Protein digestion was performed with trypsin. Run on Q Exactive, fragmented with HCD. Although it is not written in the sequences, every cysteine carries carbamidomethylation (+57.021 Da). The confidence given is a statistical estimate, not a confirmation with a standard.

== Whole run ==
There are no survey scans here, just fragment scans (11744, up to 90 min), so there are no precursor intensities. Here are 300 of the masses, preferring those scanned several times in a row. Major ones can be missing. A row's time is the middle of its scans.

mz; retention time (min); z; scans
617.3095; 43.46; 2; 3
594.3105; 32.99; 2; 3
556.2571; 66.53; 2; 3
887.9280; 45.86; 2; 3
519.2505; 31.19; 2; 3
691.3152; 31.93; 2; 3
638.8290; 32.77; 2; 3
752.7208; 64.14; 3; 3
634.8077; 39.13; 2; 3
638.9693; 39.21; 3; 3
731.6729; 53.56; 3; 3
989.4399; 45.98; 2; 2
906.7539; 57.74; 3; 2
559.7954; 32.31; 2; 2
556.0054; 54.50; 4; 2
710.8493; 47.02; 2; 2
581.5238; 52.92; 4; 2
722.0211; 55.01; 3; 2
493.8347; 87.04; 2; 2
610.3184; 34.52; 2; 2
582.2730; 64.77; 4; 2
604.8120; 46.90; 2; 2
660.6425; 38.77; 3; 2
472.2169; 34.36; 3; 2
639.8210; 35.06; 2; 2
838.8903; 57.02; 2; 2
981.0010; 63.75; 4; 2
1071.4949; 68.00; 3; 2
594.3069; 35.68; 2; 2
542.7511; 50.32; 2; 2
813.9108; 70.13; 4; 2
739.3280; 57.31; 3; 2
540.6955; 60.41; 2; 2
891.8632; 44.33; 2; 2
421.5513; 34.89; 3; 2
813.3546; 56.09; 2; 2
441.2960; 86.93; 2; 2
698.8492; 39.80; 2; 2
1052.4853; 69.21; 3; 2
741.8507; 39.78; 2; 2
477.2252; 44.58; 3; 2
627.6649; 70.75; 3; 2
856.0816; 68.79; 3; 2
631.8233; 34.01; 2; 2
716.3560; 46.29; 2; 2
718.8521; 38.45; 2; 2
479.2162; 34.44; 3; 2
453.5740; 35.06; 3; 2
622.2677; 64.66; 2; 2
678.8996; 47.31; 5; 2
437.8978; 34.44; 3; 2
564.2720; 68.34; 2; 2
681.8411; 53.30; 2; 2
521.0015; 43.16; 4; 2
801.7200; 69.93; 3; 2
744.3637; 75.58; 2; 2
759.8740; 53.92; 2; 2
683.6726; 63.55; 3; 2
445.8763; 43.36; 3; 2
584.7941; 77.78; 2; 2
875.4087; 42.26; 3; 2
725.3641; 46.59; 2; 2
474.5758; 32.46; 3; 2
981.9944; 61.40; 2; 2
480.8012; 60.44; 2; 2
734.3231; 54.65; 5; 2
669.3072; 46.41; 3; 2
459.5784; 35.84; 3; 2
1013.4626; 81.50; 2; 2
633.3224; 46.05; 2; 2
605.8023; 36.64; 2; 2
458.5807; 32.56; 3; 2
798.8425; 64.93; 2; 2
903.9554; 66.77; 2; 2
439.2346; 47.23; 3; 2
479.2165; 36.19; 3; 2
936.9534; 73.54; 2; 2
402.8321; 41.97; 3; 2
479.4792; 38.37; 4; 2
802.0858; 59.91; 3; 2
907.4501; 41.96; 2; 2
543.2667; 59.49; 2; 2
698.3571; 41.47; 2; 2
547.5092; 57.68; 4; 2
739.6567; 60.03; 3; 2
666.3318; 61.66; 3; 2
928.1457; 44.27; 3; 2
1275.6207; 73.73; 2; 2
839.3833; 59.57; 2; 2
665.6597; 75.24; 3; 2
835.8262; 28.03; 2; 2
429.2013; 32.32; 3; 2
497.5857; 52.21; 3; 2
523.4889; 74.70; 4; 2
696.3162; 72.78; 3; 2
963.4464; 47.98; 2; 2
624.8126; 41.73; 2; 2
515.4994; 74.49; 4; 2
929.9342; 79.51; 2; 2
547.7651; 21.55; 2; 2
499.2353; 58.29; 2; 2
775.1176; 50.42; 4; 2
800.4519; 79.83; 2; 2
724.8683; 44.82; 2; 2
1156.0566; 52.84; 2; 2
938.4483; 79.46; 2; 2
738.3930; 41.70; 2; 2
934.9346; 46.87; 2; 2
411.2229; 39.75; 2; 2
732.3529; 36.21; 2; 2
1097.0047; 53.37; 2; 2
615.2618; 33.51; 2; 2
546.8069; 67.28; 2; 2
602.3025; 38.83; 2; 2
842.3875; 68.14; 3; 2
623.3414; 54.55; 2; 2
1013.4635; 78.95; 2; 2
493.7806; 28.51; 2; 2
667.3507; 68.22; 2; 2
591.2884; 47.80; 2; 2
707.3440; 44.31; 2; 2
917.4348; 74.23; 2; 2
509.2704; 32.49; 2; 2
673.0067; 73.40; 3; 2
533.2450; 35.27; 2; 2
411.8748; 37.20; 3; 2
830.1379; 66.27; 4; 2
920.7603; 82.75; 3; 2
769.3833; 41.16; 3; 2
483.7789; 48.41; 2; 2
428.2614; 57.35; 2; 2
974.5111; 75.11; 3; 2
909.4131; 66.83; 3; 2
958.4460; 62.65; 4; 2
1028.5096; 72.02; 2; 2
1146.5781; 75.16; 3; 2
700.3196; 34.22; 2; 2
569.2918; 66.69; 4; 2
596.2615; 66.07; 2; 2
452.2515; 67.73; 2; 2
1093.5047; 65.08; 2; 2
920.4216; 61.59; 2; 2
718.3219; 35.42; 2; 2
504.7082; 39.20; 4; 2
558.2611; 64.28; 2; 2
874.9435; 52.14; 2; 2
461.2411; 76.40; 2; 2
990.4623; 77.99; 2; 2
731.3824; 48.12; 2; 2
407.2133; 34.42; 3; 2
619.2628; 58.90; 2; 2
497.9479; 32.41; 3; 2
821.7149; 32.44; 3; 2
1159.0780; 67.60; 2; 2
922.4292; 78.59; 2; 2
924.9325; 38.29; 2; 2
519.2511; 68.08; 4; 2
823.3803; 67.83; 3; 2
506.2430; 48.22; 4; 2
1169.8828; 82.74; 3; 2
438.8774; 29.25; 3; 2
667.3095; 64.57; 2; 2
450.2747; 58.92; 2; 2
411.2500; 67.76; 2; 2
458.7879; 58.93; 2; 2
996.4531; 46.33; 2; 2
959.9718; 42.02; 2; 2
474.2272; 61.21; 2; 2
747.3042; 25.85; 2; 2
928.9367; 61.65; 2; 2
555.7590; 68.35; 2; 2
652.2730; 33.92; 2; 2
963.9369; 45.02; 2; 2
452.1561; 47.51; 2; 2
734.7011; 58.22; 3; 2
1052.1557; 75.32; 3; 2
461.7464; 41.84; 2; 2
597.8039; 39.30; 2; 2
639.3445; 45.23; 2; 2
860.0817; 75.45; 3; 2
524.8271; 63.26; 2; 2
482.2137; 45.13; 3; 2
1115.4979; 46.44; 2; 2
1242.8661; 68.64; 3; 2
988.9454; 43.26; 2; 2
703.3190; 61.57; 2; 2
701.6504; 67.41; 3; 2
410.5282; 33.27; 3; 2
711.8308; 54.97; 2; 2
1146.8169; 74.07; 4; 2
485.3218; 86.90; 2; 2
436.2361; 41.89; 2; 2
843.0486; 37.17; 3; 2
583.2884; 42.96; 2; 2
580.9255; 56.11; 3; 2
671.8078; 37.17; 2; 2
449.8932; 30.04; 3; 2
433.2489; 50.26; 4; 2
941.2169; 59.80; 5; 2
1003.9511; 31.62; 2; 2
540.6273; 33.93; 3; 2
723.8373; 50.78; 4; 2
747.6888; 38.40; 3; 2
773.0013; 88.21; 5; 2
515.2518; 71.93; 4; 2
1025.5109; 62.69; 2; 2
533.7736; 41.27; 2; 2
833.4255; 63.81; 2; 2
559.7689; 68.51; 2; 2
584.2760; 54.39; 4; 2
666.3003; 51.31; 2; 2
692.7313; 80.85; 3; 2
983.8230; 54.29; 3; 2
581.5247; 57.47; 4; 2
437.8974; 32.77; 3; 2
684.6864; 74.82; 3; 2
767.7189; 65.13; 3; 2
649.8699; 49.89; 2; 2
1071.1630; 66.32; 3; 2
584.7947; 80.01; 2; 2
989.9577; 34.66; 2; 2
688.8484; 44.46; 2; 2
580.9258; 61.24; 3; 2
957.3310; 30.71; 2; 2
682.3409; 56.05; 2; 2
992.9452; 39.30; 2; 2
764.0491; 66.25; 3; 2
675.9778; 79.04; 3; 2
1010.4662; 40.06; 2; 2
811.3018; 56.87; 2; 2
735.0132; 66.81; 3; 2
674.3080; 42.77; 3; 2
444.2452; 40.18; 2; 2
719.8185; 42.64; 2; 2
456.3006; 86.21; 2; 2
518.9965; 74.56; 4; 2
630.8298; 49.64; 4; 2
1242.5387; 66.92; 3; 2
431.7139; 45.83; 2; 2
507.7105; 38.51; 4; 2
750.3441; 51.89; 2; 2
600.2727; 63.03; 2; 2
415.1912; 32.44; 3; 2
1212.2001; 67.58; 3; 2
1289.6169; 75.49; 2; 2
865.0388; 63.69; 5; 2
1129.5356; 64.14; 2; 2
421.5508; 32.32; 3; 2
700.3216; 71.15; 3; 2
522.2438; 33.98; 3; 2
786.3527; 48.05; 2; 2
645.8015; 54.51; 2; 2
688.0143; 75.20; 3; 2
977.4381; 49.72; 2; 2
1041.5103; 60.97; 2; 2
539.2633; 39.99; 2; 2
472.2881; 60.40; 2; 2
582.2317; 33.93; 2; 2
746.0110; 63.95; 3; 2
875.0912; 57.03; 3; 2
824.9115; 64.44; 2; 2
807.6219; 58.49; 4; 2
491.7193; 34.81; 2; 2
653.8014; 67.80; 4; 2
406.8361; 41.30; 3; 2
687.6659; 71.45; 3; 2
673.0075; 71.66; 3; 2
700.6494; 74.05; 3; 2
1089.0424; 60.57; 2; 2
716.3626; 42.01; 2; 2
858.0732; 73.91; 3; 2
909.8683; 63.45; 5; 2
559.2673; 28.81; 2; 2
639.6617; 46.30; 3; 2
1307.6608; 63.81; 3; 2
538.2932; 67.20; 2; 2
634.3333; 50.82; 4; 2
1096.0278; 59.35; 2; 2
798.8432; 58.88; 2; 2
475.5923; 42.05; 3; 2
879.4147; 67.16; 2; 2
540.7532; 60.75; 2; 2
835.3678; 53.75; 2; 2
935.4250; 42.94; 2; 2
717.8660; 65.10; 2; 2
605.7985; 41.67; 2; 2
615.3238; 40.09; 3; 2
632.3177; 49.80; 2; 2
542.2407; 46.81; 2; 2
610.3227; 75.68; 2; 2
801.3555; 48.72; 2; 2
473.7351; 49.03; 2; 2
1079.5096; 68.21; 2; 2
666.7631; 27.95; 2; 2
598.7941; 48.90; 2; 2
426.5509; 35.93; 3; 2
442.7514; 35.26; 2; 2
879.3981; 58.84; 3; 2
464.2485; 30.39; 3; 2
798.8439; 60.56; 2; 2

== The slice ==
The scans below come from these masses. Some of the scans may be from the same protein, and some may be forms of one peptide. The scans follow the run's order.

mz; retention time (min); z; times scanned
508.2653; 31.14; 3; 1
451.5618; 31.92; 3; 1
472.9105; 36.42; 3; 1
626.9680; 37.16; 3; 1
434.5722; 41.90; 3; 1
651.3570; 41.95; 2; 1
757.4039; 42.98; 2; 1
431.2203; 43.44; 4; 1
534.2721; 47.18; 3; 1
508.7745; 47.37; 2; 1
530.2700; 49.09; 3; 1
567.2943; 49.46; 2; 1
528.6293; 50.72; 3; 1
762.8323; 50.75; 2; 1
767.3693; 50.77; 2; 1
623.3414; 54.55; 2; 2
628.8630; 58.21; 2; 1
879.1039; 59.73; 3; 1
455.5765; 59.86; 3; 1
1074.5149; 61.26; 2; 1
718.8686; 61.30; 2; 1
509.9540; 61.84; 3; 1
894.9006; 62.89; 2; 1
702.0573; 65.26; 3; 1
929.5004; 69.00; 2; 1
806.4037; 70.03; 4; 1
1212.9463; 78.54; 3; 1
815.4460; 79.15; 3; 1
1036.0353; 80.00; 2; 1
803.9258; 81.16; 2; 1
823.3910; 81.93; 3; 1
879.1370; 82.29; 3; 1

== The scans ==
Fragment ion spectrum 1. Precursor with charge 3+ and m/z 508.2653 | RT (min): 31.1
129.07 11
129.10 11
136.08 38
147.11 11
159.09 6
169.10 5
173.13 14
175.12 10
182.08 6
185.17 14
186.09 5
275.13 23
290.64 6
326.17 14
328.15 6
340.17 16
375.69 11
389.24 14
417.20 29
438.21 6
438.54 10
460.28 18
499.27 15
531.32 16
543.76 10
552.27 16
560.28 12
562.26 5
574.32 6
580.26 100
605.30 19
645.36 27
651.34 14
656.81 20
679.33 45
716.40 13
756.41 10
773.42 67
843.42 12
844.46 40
Sequences that fit:
- HHAAYVAGANAALEK (0.99)
Matched peaks:
- 580.26: b_5
- 773.42: y_8
- 679.33: b_6
- 844.46: y_9
- 136.08: imm(Y)
- 417.20: b_4
- 645.36: y_6
- 275.13: b_2
- 460.28: y_4
- 340.17: b_6 2+
- 531.32: y_5
- 552.27: a_5
- 389.24: y_3
- 651.34: a_6
- 716.40: y_7
- 129.10: y_1-H2O
- 375.69: b_7 2+
- 147.11: y_1
- 129.07: internal AG
- 290.64: b_5 2+
- 328.15: b_3-H2O
- 562.26: b_5-H2O
- 186.09: internal AN

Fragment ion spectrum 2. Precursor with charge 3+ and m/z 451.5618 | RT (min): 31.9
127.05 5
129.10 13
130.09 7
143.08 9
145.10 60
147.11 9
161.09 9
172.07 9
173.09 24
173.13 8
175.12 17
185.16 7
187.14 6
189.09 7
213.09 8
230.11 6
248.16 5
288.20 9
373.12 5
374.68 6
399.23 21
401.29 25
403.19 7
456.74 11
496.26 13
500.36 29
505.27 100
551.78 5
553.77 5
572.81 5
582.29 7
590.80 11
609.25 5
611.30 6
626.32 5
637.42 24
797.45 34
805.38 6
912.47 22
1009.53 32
Sequences that fit:
- TAGNPDCHVILR (0.99)
Matched peaks:
- 505.27: y_8 2+
- 145.10: a_2
- 797.45: y_6
- 1009.53: y_8
- 500.36: y_4
- 401.29: y_3
- 173.09: b_2
- 637.42: y_5
- 912.47: y_7
- 399.23: y_6 2+
- 175.12: y_1
- 496.26: y_8-H2O 2+
- 590.80: y_10 2+
- 456.74: y_7 2+
- 288.20: y_2
- 172.07: internal GN
- 213.09: internal PD
- 582.29: y_10-NH3 2+
- 230.11: b_3
- 373.12: internal PDC
- 553.77: y_9-NH3 2+
- 609.25: internal PDCHV
- 626.32: y_11 2+

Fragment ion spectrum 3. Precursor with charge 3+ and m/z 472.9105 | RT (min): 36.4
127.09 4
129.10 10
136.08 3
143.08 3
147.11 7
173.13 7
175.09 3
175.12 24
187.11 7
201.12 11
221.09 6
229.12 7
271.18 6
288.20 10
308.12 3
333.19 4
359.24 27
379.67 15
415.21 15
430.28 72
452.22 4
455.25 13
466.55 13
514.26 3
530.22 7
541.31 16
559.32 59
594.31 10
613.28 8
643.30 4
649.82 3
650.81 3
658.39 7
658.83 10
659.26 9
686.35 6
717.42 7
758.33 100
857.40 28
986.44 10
Sequences that fit:
- VEREEDVEAAIR selected as M+1 (0.99)
Matched peaks:
- 758.33: b_6
- 430.28: y_4
- 559.32: y_5
- 857.40: b_7
- 359.24: y_3
- 175.12: y_1
- 541.31: y_5-H2O
- 379.67: b_6 2+
- 201.12: a_2
- 594.31: y_10 2+
- 658.83: y_11 2+
- 288.20: y_2
- 986.44: b_8
- 229.12: b_2
- 658.39: y_6
- 530.22: internal REED
- 271.18: y_2-NH3
- 643.30: b_5
- 514.26: b_4
- 143.08: internal AA
- 649.82: y_11-H2O 2+

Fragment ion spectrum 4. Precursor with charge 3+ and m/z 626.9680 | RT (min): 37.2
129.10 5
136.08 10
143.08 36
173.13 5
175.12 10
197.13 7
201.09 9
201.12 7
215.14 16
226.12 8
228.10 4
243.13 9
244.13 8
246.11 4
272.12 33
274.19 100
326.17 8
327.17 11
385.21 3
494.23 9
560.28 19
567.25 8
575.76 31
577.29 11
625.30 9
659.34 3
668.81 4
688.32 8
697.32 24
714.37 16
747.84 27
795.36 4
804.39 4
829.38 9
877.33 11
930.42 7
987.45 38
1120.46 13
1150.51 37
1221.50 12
Sequences that fit:
- AAELTGSVYGTDHTSDVR (0.99)
Matched peaks:
- 274.19: y_2
- 987.45: y_9
- 1150.51: y_10
- 143.08: b_2
- 272.12: b_3
- 575.76: y_10 2+
- 747.84: y_14 2+
- 697.32: y_13 2+
- 215.14: internal LT
- 577.29: y_5
- 136.08: imm(Y)
- 175.12: y_1
- 829.38: y_7
- 243.13: internal EL
- 494.23: y_9 2+
- 201.09: internal AE
- 625.30: y_11 2+
- 688.32: y_13-H2O 2+
- 244.13: a_3
- 567.25: y_10-NH3 2+
- 197.13: internal LT-H2O
- 930.42: y_8
- 668.81: y_12 2+
- 228.10: internal TGS-H2O
- 804.39: y_15 2+
- 246.11: internal TGS
- 385.21: b_4

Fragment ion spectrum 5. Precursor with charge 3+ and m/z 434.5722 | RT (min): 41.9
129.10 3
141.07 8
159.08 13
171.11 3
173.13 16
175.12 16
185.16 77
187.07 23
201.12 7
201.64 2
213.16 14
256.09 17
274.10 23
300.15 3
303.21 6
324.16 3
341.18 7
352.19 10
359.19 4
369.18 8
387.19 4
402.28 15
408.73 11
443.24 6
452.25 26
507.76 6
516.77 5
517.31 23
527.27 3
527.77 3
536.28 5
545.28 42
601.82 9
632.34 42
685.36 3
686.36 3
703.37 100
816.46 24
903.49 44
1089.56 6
Sequences that fit:
- VIGESLADDVKR (0.99)
Matched peaks:
- 703.37: y_6
- 185.16: a_2
- 903.49: y_8
- 545.28: y_10 2+
- 632.34: y_5
- 452.25: y_8 2+
- 816.46: y_7
- 517.31: y_4
- 187.07: internal GE
- 274.10: internal GES
- 256.09: internal GES-H2O
- 173.13: internal SL-CO
- 175.12: y_1
- 402.28: y_3
- 213.16: b_2
- 159.08: internal GE-CO
- 408.73: y_7 2+
- 352.19: y_6 2+
- 601.82: y_11 2+
- 201.12: internal SL
- 507.76: y_9-H2O 2+
- 1089.56: y_10
- 303.21: y_2
- 443.24: y_8-H2O 2+
- 516.77: y_9 2+
- 536.28: y_10-H2O 2+
- 387.19: internal IGES
- 685.36: y_6-H2O
- 171.11: internal IG
- 300.15: internal IGE
- 201.64: y_3 2+

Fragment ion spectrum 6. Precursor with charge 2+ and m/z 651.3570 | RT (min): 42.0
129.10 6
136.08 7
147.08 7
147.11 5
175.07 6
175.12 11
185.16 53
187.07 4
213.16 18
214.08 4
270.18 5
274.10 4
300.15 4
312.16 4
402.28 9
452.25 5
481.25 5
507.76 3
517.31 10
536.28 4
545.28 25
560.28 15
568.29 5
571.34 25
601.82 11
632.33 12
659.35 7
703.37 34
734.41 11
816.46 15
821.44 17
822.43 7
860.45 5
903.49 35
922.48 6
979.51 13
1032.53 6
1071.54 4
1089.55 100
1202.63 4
Same neutral mass as scan 5, in a different charge state and at about the same time. Recurring here: scan 5's y_5, y_6, y_7, y_8, y_8 2+, y_10, y_10 2+ and y_11 2+.
Sequences that fit:
- VIGESLADDVKR (0.99)
Matched peaks:
- 1089.55: y_10
- 185.16: a_2
- 903.49: y_8
- 703.37: y_6
- 545.28: y_10 2+
- 213.16: b_2
- 816.46: y_7
- 632.33: y_5
- 175.12: y_1
- 601.82: y_11 2+
- 517.31: y_4
- 402.28: y_3
- 1032.53: y_9
- 452.25: y_8 2+
- 270.18: b_3
- 187.07: internal GE
- 274.10: internal GES
- 1202.63: y_11
- 1071.54: y_10-H2O
- 536.28: y_10-H2O 2+
- 300.15: internal IGE
- 507.76: y_9-H2O 2+

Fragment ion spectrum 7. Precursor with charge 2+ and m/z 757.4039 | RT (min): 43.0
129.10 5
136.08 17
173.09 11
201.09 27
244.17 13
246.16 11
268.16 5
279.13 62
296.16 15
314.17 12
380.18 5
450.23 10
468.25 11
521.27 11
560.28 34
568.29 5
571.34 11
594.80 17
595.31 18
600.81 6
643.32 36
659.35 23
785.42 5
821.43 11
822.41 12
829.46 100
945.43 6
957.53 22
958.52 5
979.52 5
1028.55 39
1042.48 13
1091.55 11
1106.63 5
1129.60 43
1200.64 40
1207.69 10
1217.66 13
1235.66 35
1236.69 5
Sequences that fit:
- EALATAQPRPVTPY (0.99)
Matched peaks:
- 829.46: y_7
- 279.13: y_2
- 1129.60: y_10
- 1200.64: y_11
- 1028.55: y_9
- 1235.66: b_12
- 201.09: b_2
- 957.53: y_8
- 136.08: imm(Y)
- 296.16: b_3-H2O
- 1217.66: b_12-H2O
- 314.17: b_3
- 468.25: b_5-H2O
- 173.09: a_2
- 600.81: y_11 2+
- 380.18: y_3

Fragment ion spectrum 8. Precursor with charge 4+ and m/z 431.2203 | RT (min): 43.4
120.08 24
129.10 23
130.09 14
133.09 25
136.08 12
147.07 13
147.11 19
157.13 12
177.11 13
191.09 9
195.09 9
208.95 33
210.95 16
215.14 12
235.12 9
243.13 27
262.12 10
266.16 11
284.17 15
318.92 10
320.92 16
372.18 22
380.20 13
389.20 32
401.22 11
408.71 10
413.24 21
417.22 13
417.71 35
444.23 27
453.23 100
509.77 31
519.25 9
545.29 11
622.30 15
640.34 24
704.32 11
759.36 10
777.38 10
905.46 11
Sequences that fit:
- IEEFNALAGHEQVHK (0.99)
Matched peaks:
- 453.23: y_8 2+
- 417.71: y_7 2+
- 389.20: y_6 2+
- 509.77: y_9 2+
- 243.13: b_2
- 444.23: y_8-H2O 2+
- 120.08: imm(F)
- 640.34: y_5
- 129.10: y_1-H2O
- 372.18: b_3
- 147.11: y_1
- 284.17: y_2
- 130.09: y_1-NH3
- 380.20: y_6-H2O 2+
- 215.14: a_2
- 266.16: y_2-H2O
- 545.29: y_10 2+
- 704.32: b_6
- 905.46: y_8
- 408.71: y_7-H2O 2+
- 262.12: internal FN
- 519.25: b_4
- 195.09: internal GH

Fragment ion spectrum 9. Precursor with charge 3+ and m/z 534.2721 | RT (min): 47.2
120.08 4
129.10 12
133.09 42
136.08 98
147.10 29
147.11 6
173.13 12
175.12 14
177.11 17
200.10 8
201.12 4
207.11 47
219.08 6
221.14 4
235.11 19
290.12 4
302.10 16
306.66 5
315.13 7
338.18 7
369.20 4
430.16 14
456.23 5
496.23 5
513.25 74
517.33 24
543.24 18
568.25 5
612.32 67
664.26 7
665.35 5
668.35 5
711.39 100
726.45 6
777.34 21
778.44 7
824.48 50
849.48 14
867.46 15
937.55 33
Sequences that fit:
- YADDAQLIVVGSHGR (0.99)
Matched peaks:
- 711.39: y_7
- 136.08: imm(Y)
- 513.25: y_5
- 612.32: y_6
- 824.48: y_8
- 207.11: a_2
- 937.55: y_9
- 777.34: b_7
- 235.11: b_2
- 302.10: internal ADD
- 430.16: internal DDAQ
- 175.12: y_1
- 200.10: internal AQ
- 664.26: b_6
- 315.13: internal DAQ
- 456.23: y_4
- 496.23: y_5-NH3
- 306.66: y_6 2+
- 369.20: y_3

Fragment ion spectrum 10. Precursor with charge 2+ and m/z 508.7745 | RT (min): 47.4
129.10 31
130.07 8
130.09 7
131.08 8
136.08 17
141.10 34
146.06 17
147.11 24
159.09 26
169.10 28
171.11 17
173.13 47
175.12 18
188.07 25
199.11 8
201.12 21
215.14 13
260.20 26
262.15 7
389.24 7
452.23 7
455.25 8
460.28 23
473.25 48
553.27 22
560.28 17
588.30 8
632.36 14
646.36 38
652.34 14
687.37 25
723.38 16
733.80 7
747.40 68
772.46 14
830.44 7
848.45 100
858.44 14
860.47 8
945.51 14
Sequences that fit:
- APTTWAELK (0.99)
Matched peaks:
- 848.45: y_7
- 747.40: y_6
- 473.25: y_8 2+
- 646.36: y_5
- 141.10: a_2
- 129.10: y_1-H2O
- 169.10: b_2
- 159.09: imm(W)
- 260.20: y_2
- 147.11: y_1
- 460.28: y_4
- 171.11: internal PT-CO
- 945.51: y_8
- 199.11: internal PT
- 130.09: y_1-NH3
- 830.44: y_7-H2O
- 389.24: y_3

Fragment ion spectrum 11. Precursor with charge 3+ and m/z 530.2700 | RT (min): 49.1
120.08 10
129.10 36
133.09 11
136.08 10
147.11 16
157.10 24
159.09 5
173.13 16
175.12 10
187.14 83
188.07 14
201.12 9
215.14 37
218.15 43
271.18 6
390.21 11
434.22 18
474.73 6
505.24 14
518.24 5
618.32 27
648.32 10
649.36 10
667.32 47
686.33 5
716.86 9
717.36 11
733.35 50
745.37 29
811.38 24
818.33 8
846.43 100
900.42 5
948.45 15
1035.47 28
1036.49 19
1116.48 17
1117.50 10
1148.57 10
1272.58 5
Sequences that fit:
- VGVGGAISHYVDTDAK (0.99)
Matched peaks:
- 667.32: y_13 2+
- 218.15: y_2
- 129.10: a_2
- 745.37: y_15 2+
- 1035.47: y_9
- 157.10: b_2
- 811.38: y_7
- 434.22: y_4
- 147.11: y_1
- 948.45: y_8
- 717.36: y_14 2+ isotope
- 136.08: imm(Y)
- 648.32: y_6
- 1148.57: y_10
- 201.12: y_2-NH3
- 716.86: y_14 2+
- 474.73: y_8 2+
- 518.24: y_9 2+
- 686.33: b_14 2+

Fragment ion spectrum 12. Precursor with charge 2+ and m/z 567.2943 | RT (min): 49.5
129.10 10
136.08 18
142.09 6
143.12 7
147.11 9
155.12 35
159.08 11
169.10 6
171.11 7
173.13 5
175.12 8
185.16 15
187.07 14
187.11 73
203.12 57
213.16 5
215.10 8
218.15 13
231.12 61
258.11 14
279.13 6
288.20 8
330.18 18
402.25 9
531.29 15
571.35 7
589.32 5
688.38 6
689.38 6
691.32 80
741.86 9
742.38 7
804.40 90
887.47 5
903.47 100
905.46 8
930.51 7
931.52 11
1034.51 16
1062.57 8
Sequences that fit:
- VMVICENLR (0.99)
Matched peaks:
- 903.47: y_7
- 804.40: y_6
- 691.32: y_5
- 231.12: b_2
- 203.12: a_2
- 330.18: b_3
- 1034.51: y_8
- 531.29: y_4
- 185.16: internal VI-CO
- 402.25: y_3
- 288.20: y_2
- 175.12: y_1
- 213.16: internal VI

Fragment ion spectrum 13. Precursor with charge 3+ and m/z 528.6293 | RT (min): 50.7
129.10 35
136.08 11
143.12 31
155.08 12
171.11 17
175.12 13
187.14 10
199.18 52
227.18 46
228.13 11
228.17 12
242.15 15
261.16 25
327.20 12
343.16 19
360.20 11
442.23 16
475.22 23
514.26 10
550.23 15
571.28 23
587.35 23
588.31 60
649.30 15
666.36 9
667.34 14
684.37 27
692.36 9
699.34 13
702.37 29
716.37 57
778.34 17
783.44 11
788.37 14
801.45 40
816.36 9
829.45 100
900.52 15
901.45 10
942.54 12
Sequences that fit:
- AVTGQNLVVDGGLVKN (0.90)
Matched peaks:
- 801.45: y_8
- 143.12: a_2
- 702.37: y_7
- 684.37: b_7
- 261.16: y_2
- 571.28: b_6
- 587.35: y_6
- 343.16: internal DGGL
- 171.11: b_2
- 900.52: y_9
- 667.34: b_7-NH3
- 327.20: internal NLV
- 783.44: b_8
- 228.13: internal GGL
- 666.36: b_7-H2O

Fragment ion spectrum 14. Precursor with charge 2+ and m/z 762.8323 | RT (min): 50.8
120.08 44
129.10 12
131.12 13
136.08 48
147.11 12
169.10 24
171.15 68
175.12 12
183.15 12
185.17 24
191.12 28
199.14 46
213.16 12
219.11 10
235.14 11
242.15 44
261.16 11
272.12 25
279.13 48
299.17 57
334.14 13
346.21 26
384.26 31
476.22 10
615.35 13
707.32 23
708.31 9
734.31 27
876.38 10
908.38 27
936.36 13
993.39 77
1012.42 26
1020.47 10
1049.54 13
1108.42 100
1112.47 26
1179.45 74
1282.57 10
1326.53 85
Sequences that fit:
- VVFADGSDEEWDR (0.99)
Matched peaks:
- 1108.42: y_9
- 1326.53: y_11
- 993.39: y_8
- 1179.45: y_10
- 171.15: a_2
- 199.14: b_2
- 120.08: imm(F)
- 191.12: internal FA-CO
- 734.31: y_5
- 346.21: b_3
- 936.36: y_7
- 334.14: internal FAD
- 175.12: y_1
- 476.22: y_3
- 219.11: internal FA

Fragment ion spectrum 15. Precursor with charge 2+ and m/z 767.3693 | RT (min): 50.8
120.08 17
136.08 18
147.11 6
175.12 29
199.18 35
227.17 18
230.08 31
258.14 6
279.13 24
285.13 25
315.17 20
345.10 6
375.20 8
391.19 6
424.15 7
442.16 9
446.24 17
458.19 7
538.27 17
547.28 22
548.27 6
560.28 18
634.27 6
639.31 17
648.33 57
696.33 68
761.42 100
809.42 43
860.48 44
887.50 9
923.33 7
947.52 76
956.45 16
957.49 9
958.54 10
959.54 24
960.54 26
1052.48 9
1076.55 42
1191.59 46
Sequences that fit:
- GGDLDESVLTTAAER (0.99)
Matched peaks:
- 761.42: y_7
- 947.52: y_9
- 648.33: y_6
- 1191.59: y_11
- 860.48: y_8
- 1076.55: y_10
- 230.08: b_3
- 175.12: y_1
- 547.28: y_5
- 446.24: y_4
- 375.20: y_3
- 458.19: b_5

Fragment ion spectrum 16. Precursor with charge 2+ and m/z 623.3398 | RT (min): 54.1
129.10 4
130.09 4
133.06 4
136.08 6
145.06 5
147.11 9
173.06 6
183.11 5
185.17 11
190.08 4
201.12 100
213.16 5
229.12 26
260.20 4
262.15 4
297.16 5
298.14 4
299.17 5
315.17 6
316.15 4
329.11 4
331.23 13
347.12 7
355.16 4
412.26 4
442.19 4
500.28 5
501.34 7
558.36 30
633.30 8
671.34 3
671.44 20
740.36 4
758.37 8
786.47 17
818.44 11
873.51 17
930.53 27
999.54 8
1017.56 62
Sequences that fit:
- DLSGSDLGGIAIK (0.99)
Matched peaks:
- 201.12: a_2
- 1017.56: y_11
- 558.36: y_6
- 930.53: y_10
- 229.12: b_2
- 671.44: y_7
- 786.47: y_8
- 873.51: y_9
- 331.23: y_3
- 147.11: y_1
- 999.54: y_11-H2O
- 347.12: internal SGSD
- 501.34: y_5
- 500.28: y_11-H2O 2+
- 145.06: internal SG
- 299.17: internal GGIA
- 260.20: y_2
- 355.16: b_4-H2O
- 316.15: b_3
- 129.10: y_1-H2O
- 130.09: y_1-NH3
- 442.19: b_5-H2O
- 298.14: b_3-H2O

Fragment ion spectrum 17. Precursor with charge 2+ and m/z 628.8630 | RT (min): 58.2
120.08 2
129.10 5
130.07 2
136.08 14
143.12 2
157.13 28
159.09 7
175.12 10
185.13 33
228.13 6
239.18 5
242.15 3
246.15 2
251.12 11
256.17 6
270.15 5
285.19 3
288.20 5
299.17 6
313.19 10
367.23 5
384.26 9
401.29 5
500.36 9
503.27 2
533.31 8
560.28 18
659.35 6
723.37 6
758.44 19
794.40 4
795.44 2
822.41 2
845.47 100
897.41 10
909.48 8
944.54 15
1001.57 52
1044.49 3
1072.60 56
Sequences that fit:
- ALAGVSEEVLLR (0.99)
Matched peaks:
- 845.47: y_7
- 1072.60: y_10
- 1001.57: y_9
- 185.13: b_2
- 157.13: a_2
- 758.44: y_6
- 944.54: y_8
- 175.12: y_1
- 313.19: b_4
- 500.36: y_4
- 384.26: y_3-NH3
- 256.17: b_3
- 228.13: internal AGV
- 288.20: y_2
- 401.29: y_3
- 285.19: a_4
- 242.15: internal LAG

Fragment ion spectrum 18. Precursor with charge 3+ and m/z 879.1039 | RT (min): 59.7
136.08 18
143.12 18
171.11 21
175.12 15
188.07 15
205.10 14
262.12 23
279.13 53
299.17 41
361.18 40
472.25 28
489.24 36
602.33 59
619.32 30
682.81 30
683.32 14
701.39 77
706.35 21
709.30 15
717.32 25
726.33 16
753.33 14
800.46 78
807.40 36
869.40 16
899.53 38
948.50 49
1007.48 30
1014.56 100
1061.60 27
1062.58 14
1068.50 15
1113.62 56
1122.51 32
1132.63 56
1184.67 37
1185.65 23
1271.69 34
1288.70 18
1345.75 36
Sequences that fit:
- RSEVFSTAEDNQSAVDVVVLQGER (0.99)
Matched peaks:
- 1014.56: y_9
- 800.46: y_7
- 701.39: y_6
- 602.33: y_5
- 1113.62: y_10
- 299.17: internal LQG
- 361.18: y_3
- 899.53: y_8
- 1184.67: y_11
- 489.24: y_4
- 807.40: b_7
- 1271.69: y_12
- 1122.51: b_10
- 682.81: b_12 2+
- 1007.48: b_9
- 619.32: b_5
- 472.25: b_4
- 717.32: b_13-H2O 2+
- 171.11: internal AV
- 706.35: b_6
- 143.12: internal AV-CO
- 726.33: b_13 2+
- 175.12: y_1
- 753.33: b_14-NH3 2+

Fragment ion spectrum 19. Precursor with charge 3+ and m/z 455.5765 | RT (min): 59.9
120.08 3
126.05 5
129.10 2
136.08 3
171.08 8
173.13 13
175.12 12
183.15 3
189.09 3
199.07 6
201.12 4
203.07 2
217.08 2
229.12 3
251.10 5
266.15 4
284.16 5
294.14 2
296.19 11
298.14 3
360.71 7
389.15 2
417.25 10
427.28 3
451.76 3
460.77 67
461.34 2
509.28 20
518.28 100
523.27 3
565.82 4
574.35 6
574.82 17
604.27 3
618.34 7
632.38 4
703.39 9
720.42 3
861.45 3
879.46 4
Sequences that fit:
- ESIDSLEFLRR (0.99)
Matched peaks:
- 518.28: y_8 2+
- 460.77: y_7 2+
- 509.28: y_8-H2O 2+
- 574.82: y_9 2+
- 173.13: internal SI-CO
- 175.12: y_1
- 296.19: y_4 2+
- 417.25: y_6 2+
- 703.39: y_5-NH3
- 360.71: y_5 2+
- 618.34: y_10 2+
- 574.35: y_4-NH3
- 199.07: b_2-H2O
- 565.82: y_9-H2O 2+
- 201.12: internal SI
- 451.76: y_7-H2O 2+
- 189.09: a_2
- 229.12: internal ID
- 120.08: imm(F)
- 427.28: y_3-NH3
- 720.42: y_5
- 203.07: internal DS
- 217.08: b_2

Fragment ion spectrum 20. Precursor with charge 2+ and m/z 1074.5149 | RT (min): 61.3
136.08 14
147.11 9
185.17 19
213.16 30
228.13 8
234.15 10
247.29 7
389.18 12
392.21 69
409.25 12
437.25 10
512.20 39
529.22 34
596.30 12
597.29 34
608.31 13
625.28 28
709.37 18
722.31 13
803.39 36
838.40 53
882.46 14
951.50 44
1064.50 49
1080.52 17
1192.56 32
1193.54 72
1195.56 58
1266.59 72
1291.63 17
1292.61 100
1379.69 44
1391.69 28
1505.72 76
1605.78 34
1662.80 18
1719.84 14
Sequences that fit:
- IVESGGPELADELETNGYVR (0.90)
Matched peaks:
- 1292.61: b_13-H2O
- 1266.59: y_11
- 1195.56: y_10
- 838.40: y_7
- 1379.69: y_12
- 951.50: y_8
- 803.39: y_14 2+
- 1605.78: y_14
- 213.16: b_2
- 625.28: y_11-NH3 2+
- 185.17: a_2
- 1662.80: y_15
- 709.37: y_6
- 1080.52: y_9
- 882.46: b_9
- 136.08: imm(Y)
- 1719.84: y_16
- 608.31: y_5
- 437.25: y_3

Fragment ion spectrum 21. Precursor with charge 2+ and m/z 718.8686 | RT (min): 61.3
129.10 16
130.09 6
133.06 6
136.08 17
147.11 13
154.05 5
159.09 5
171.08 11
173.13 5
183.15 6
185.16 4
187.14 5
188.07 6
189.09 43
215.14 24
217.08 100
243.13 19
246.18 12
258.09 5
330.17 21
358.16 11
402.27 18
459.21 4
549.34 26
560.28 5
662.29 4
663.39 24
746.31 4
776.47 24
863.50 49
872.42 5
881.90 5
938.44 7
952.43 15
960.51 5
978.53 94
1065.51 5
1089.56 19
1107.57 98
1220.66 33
Sequences that fit:
- SEIEDSLNFGVVK (0.99)
Matched peaks:
- 217.08: b_2
- 1107.57: y_10
- 978.53: y_9
- 863.50: y_8
- 189.09: a_2
- 1220.66: y_11
- 549.34: y_5
- 663.39: y_6
- 215.14: internal EI-CO
- 776.47: y_7
- 330.17: b_3
- 243.13: internal EI
- 1089.56: y_10-H2O
- 402.27: y_4
- 129.10: y_1-H2O
- 147.11: y_1
- 246.18: y_2
- 358.16: internal IED
- 130.09: y_1-NH3
- 960.51: y_9-H2O
- 459.21: b_4

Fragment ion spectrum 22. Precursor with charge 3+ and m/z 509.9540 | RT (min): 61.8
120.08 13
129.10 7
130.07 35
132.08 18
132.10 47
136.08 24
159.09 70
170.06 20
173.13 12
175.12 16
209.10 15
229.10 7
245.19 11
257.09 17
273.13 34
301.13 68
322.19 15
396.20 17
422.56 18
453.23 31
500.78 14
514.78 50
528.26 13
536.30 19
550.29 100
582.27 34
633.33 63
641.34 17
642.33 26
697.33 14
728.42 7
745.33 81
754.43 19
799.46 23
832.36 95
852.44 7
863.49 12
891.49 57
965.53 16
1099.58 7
Sequences that fit:
- HYIGGILHHAPSLL (0.99)
Matched peaks:
- 550.29: b_10 2+
- 301.13: b_2
- 633.33: b_12-H2O 2+
- 891.49: b_8
- 514.78: b_9 2+
- 132.10: y_1
- 273.13: a_2
- 453.23: b_4-H2O
- 642.33: b_12 2+
- 136.08: imm(Y)
- 754.43: b_7
- 396.20: b_3-H2O
- 641.34: b_6
- 209.10: internal HA
- 528.26: b_5
- 863.49: a_8
- 245.19: y_2
- 1099.58: b_10

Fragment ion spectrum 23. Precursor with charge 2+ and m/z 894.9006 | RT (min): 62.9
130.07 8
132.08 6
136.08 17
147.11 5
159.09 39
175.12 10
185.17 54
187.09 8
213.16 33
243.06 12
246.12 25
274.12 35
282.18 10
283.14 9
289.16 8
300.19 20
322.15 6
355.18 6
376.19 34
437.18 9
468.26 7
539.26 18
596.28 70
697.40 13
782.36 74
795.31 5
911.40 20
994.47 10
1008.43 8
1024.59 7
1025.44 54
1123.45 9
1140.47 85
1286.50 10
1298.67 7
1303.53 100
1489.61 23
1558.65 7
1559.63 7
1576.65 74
Sequences that fit:
- IVSWYDNEWGYSNR (0.99)
Matched peaks:
- 1303.53: y_10
- 1140.47: y_9
- 782.36: y_6
- 1576.65: y_12
- 596.28: y_5
- 185.17: a_2
- 1025.44: y_8
- 159.09: imm(W)
- 274.12: internal SW
- 376.19: y_3
- 213.16: b_2
- 246.12: internal SW-CO
- 1489.61: y_11
- 911.40: y_7
- 300.19: b_3
- 539.26: y_4
- 136.08: imm(Y)
- 282.18: b_3-H2O
- 175.12: y_1
- 1286.50: y_10-NH3
- 437.18: internal SWY
- 1123.45: y_9-NH3
- 289.16: y_2
- 1559.63: y_12-NH3
- 468.26: b_4-H2O
- 1558.65: y_12-H2O

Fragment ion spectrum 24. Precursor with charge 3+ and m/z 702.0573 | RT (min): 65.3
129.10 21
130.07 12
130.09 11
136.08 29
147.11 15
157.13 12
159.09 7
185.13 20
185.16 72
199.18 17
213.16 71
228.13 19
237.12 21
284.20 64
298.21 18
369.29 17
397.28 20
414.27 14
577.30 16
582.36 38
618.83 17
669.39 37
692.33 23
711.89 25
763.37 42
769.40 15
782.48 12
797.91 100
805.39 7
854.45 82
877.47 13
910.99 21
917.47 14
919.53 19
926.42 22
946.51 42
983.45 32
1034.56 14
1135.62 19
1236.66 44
Sequences that fit:
- VLALLGDSVTTDHISPAGPIK (0.99)
Matched peaks:
- 797.91: y_16 2+
- 854.45: y_17 2+
- 185.16: a_2
- 213.16: b_2
- 284.20: b_3
- 1236.66: y_12
- 946.51: y_19 2+
- 582.36: y_6
- 669.39: y_7
- 711.89: y_14 2+
- 129.10: y_1-H2O
- 910.99: y_18 2+
- 397.28: b_4
- 185.13: internal LA
- 1135.62: y_11
- 919.53: y_9
- 298.21: internal LAL
- 618.83: y_12 2+
- 369.29: a_4
- 147.11: y_1
- 769.40: y_15 2+
- 414.27: y_4
- 1034.56: y_10
- 782.48: y_8
- 157.13: internal LA-CO
- 130.09: y_1-NH3

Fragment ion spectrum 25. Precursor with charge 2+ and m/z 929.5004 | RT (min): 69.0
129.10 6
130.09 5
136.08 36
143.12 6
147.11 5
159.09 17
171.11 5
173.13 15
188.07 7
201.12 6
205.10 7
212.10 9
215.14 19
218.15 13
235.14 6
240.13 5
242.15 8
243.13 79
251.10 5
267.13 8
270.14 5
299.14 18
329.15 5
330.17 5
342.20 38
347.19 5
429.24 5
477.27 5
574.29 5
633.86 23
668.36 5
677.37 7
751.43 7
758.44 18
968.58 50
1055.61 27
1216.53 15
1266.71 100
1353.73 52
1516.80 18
Sequences that fit:
- LEVYSPNSPLGGALLEAK (0.99)
Matched peaks:
- 1266.71: y_13
- 243.13: b_2
- 1353.73: y_14
- 968.58: y_10
- 342.20: b_3
- 136.08: imm(Y)
- 1055.61: y_11
- 633.86: y_13 2+
- 215.14: a_2
- 758.44: y_8
- 1516.80: y_15
- 299.14: internal SPN
- 218.15: y_2
- 212.10: internal PN
- 242.15: internal GAL
- 677.37: y_14 2+
- 201.12: y_2-NH3
- 143.12: internal LG-CO
- 129.10: y_1-H2O
- 668.36: y_14-H2O 2+
- 147.11: y_1
- 251.10: internal YS
- 171.11: internal LG
- 574.29: b_5-H2O
- 347.19: y_3
- 330.17: y_3-NH3
- 130.09: y_1-NH3

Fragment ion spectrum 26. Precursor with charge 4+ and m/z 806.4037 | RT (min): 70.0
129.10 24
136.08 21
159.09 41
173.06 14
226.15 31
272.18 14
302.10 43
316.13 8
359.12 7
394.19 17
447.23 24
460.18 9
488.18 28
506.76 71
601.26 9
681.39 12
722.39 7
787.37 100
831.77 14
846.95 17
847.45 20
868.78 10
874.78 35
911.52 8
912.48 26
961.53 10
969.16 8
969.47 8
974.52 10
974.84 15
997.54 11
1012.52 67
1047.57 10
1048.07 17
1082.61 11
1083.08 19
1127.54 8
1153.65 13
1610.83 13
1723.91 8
Sequences that fit:
- DGEWIENDVATATKPELILDPKPGADGTNR (0.90)
Matched peaks:
- 787.37: y_8
- 506.76: y_10 2+
- 1012.52: y_10
- 302.10: b_3
- 159.09: imm(W)
- 874.78: y_25 3+
- 226.15: internal KP
- 488.18: b_4
- 912.48: y_26 3+
- 447.23: y_4
- 847.45: y_16 2+ isotope
- 1083.08: y_21 2+
- 846.95: y_16 2+
- 1048.07: y_20 2+ isotope
- 394.19: y_8 2+
- 173.06: b_2
- 831.77: y_24 3+
- 961.53: y_18 2+
- 1047.57: y_20 2+
- 974.52: y_27 3+
- 601.26: b_5
- 460.18: a_4
- 316.13: internal EW
- 1127.54: y_11
- 722.39: y_21 3+
- 359.12: internal END

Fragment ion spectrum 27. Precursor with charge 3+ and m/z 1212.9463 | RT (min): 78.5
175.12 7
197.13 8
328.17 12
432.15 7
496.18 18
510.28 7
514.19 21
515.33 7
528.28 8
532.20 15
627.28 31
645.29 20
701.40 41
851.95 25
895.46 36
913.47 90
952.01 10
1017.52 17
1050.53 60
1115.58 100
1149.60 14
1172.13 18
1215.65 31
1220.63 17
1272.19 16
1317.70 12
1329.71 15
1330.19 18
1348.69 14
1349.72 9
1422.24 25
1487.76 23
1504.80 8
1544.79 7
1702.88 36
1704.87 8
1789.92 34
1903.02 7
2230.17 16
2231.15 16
Sequences that fit:
- EMSTTIMGQDISLPVMISPTGVQAVHPDGEVAVAR (0.99)
Matched peaks:
- 1115.58: y_22 2+
- 913.47: y_9
- 1050.53: y_10
- 701.40: y_7
- 895.46: y_18 2+
- 1702.88: y_17
- 1789.92: y_18
- 1215.65: y_24 2+
- 1422.24: y_28 2+
- 851.95: y_17 2+
- 1487.76: y_29 2+
- 645.29: b_6-H2O
- 1172.13: y_23 2+
- 1220.63: y_12
- 1017.52: y_20 2+
- 1272.19: y_25 2+
- 2230.17: y_22
- 532.20: b_5-H2O
- 1329.71: y_26 2+
- 1149.60: y_11
- 1348.69: y_13
- 328.17: internal PVM
- 952.01: y_19 2+
- 528.28: internal PVMIS
- 1504.80: y_15
- 197.13: internal PV
- 432.15: internal MGQD
- 1903.02: y_19
- 175.12: y_1
- 515.33: y_5

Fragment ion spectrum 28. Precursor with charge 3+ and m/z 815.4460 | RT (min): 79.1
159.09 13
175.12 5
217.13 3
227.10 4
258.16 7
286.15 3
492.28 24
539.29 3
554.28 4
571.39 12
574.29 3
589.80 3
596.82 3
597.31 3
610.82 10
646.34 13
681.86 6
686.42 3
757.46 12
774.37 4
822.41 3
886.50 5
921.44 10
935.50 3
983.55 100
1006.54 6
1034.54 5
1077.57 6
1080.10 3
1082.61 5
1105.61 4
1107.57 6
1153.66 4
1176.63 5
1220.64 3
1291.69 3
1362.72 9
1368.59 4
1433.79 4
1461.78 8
Sequences that fit:
- WVDGPDRPALLAAVPEADAILVR (0.99)
Matched peaks:
- 983.55: y_9
- 492.28: y_9 2+
- 646.34: b_12 2+
- 159.09: imm(W)
- 757.46: y_7
- 571.39: y_5
- 610.82: b_11 2+
- 1362.72: b_13
- 1461.78: b_14
- 258.16: a_2
- 681.86: b_13 2+
- 1077.57: b_21-NH3 2+
- 1107.57: b_10
- 1082.61: y_10
- 886.50: y_8
- 175.12: y_1
- 227.10: internal PE
- 1153.66: y_11
- 1433.79: a_14
- 554.28: b_10 2+
- 286.15: b_2
- 686.42: y_6
- 1291.69: b_12
- 1080.10: y_21 2+
- 1220.64: b_11

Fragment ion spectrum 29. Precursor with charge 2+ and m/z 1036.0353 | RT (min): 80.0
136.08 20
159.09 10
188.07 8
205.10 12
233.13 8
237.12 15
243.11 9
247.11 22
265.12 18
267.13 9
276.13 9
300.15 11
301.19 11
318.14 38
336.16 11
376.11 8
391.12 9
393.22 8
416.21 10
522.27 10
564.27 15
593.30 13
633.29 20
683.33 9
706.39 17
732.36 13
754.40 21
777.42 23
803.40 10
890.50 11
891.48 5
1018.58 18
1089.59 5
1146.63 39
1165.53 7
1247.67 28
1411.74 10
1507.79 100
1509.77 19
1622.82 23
Sequences that fit:
- YTALDPYTGAQLALAEAFR (0.90)
Matched peaks:
- 1507.79: y_14
- 1146.63: y_11
- 318.14: b_3-H2O
- 1247.67: y_12
- 777.42: y_7
- 1622.82: y_15
- 247.11: b_2-H2O
- 754.40: y_14 2+
- 136.08: imm(Y)
- 265.12: b_2
- 706.39: y_6
- 564.27: b_5
- 237.12: a_2
- 593.30: y_5
- 300.15: internal ALD
- 890.50: y_8
- 336.16: b_3
- 803.40: y_15-NH3 2+
- 522.27: y_4
- 393.22: y_3

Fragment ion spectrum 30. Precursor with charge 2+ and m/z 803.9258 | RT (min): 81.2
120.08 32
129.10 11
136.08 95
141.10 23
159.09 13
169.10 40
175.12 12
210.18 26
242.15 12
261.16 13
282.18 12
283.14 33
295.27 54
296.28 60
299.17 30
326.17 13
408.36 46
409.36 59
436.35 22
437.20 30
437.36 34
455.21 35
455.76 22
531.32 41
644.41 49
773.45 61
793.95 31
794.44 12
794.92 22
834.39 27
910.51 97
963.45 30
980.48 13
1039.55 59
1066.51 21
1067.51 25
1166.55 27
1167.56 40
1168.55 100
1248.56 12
Sequences that fit:
- [Gln->pyro-Glu]-QLTELEHELGSLVR (0.99)
Matched peaks:
- 910.51: y_8
- 773.45: y_7
- 1039.55: y_9
- 644.41: y_6
- 531.32: y_5
- 455.21: b_4
- 437.20: b_4-H2O
- 963.45: b_8
- 834.39: b_7
- 455.76: y_8 2+
- 794.92: precursor-H2O 2+
- 326.17: b_3
- 175.12: y_1

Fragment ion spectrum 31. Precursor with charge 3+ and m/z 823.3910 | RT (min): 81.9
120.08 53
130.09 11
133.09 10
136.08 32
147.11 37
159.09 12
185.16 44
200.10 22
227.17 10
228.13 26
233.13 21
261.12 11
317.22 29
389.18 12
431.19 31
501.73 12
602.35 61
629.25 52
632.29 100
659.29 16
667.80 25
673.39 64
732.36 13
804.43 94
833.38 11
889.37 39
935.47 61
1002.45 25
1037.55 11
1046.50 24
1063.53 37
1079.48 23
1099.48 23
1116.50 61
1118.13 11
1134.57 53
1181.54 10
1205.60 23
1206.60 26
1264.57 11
Sequences that fit:
- APDSSGNPYLNFAAQMMAGLDGIK (0.98)
Matched peaks:
- 804.43: y_8
- 673.39: y_7
- 935.47: y_9
- 1116.50: b_11
- 602.35: y_6
- 1134.57: y_11
- 120.08: imm(F)
- 629.25: b_7
- 889.37: b_9
- 147.11: y_1
- 1063.53: y_10
- 136.08: imm(Y)
- 317.22: y_3
- 1206.60: y_12 isotope
- 228.13: internal LN
- 1002.45: b_10
- 1046.50: y_10-NH3
- 1099.48: b_11-NH3
- 1205.60: y_12
- 200.10: internal AQ
- 233.13: internal PY-CO
- 261.12: internal PY
- 130.09: y_1-NH3

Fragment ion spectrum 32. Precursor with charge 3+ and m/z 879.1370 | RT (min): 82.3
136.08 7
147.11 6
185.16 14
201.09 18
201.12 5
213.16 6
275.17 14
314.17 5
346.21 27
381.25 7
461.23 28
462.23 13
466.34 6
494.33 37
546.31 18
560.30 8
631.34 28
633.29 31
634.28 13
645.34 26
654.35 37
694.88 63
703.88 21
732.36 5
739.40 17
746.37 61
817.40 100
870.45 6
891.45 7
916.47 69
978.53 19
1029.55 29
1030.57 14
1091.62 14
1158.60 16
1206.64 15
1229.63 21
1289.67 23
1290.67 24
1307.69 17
Sequences that fit:
- LGPLINQNQLDTVAELVADAVDAGAK (0.99)
Matched peaks:
- 817.40: y_9
- 916.47: y_10
- 746.37: y_8
- 494.33: b_5
- 1029.55: y_11
- 631.34: y_7
- 461.23: y_5
- 346.21: y_4
- 1290.67: b_12-NH3
- 1289.67: b_12-H2O
- 1229.63: y_13
- 978.53: b_9
- 201.09: internal AE
- 1307.69: b_12
- 1158.60: y_12
- 1206.64: b_11
- 275.17: y_3
- 1091.62: b_10
- 185.16: internal LV-CO
- 560.30: y_6
- 381.25: b_4
- 466.34: a_5
- 213.16: internal LV
- 147.11: y_1
- 314.17: internal AEL
- 201.12: y_2-NH3

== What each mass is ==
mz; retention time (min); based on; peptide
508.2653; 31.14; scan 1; HHAAYVAGANAALEK
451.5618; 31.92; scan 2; TAGNPDCHVILR
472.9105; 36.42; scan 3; VEREEDVEAAIR selected as M+1
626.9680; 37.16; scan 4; AAELTGSVYGTDHTSDVR
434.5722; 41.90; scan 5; VIGESLADDVKR
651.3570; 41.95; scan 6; VIGESLADDVKR
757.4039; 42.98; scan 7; EALATAQPRPVTPY
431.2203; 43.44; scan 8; IEEFNALAGHEQVHK
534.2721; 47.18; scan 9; YADDAQLIVVGSHGR
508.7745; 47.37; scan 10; APTTWAELK
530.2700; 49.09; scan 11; VGVGGAISHYVDTDAK
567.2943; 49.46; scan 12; VMVICENLR
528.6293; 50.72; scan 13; AVTGQNLVVDGGLVKN
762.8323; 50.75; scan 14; VVFADGSDEEWDR
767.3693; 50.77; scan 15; GGDLDESVLTTAAER
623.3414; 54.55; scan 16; DLSGSDLGGIAIK
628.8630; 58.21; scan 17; ALAGVSEEVLLR
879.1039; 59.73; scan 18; RSEVFSTAEDNQSAVDVVVLQGER
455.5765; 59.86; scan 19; ESIDSLEFLRR
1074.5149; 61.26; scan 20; IVESGGPELADELETNGYVR
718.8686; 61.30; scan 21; SEIEDSLNFGVVK
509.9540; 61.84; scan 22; HYIGGILHHAPSLL
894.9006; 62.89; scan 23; IVSWYDNEWGYSNR
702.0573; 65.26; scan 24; VLALLGDSVTTDHISPAGPIK
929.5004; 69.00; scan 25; LEVYSPNSPLGGALLEAK
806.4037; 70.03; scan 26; DGEWIENDVATATKPELILDPKPGADGTNR
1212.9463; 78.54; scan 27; EMSTTIMGQDISLPVMISPTGVQAVHPDGEVAVAR
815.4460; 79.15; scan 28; WVDGPDRPALLAAVPEADAILVR
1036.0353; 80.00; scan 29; YTALDPYTGAQLALAEAFR
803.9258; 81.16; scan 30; [Gln->pyro-Glu]-QLTELEHELGSLVR
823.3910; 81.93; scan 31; APDSSGNPYLNFAAQMMAGLDGIK
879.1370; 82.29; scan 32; LGPLINQNQLDTVAELVADAVDAGAK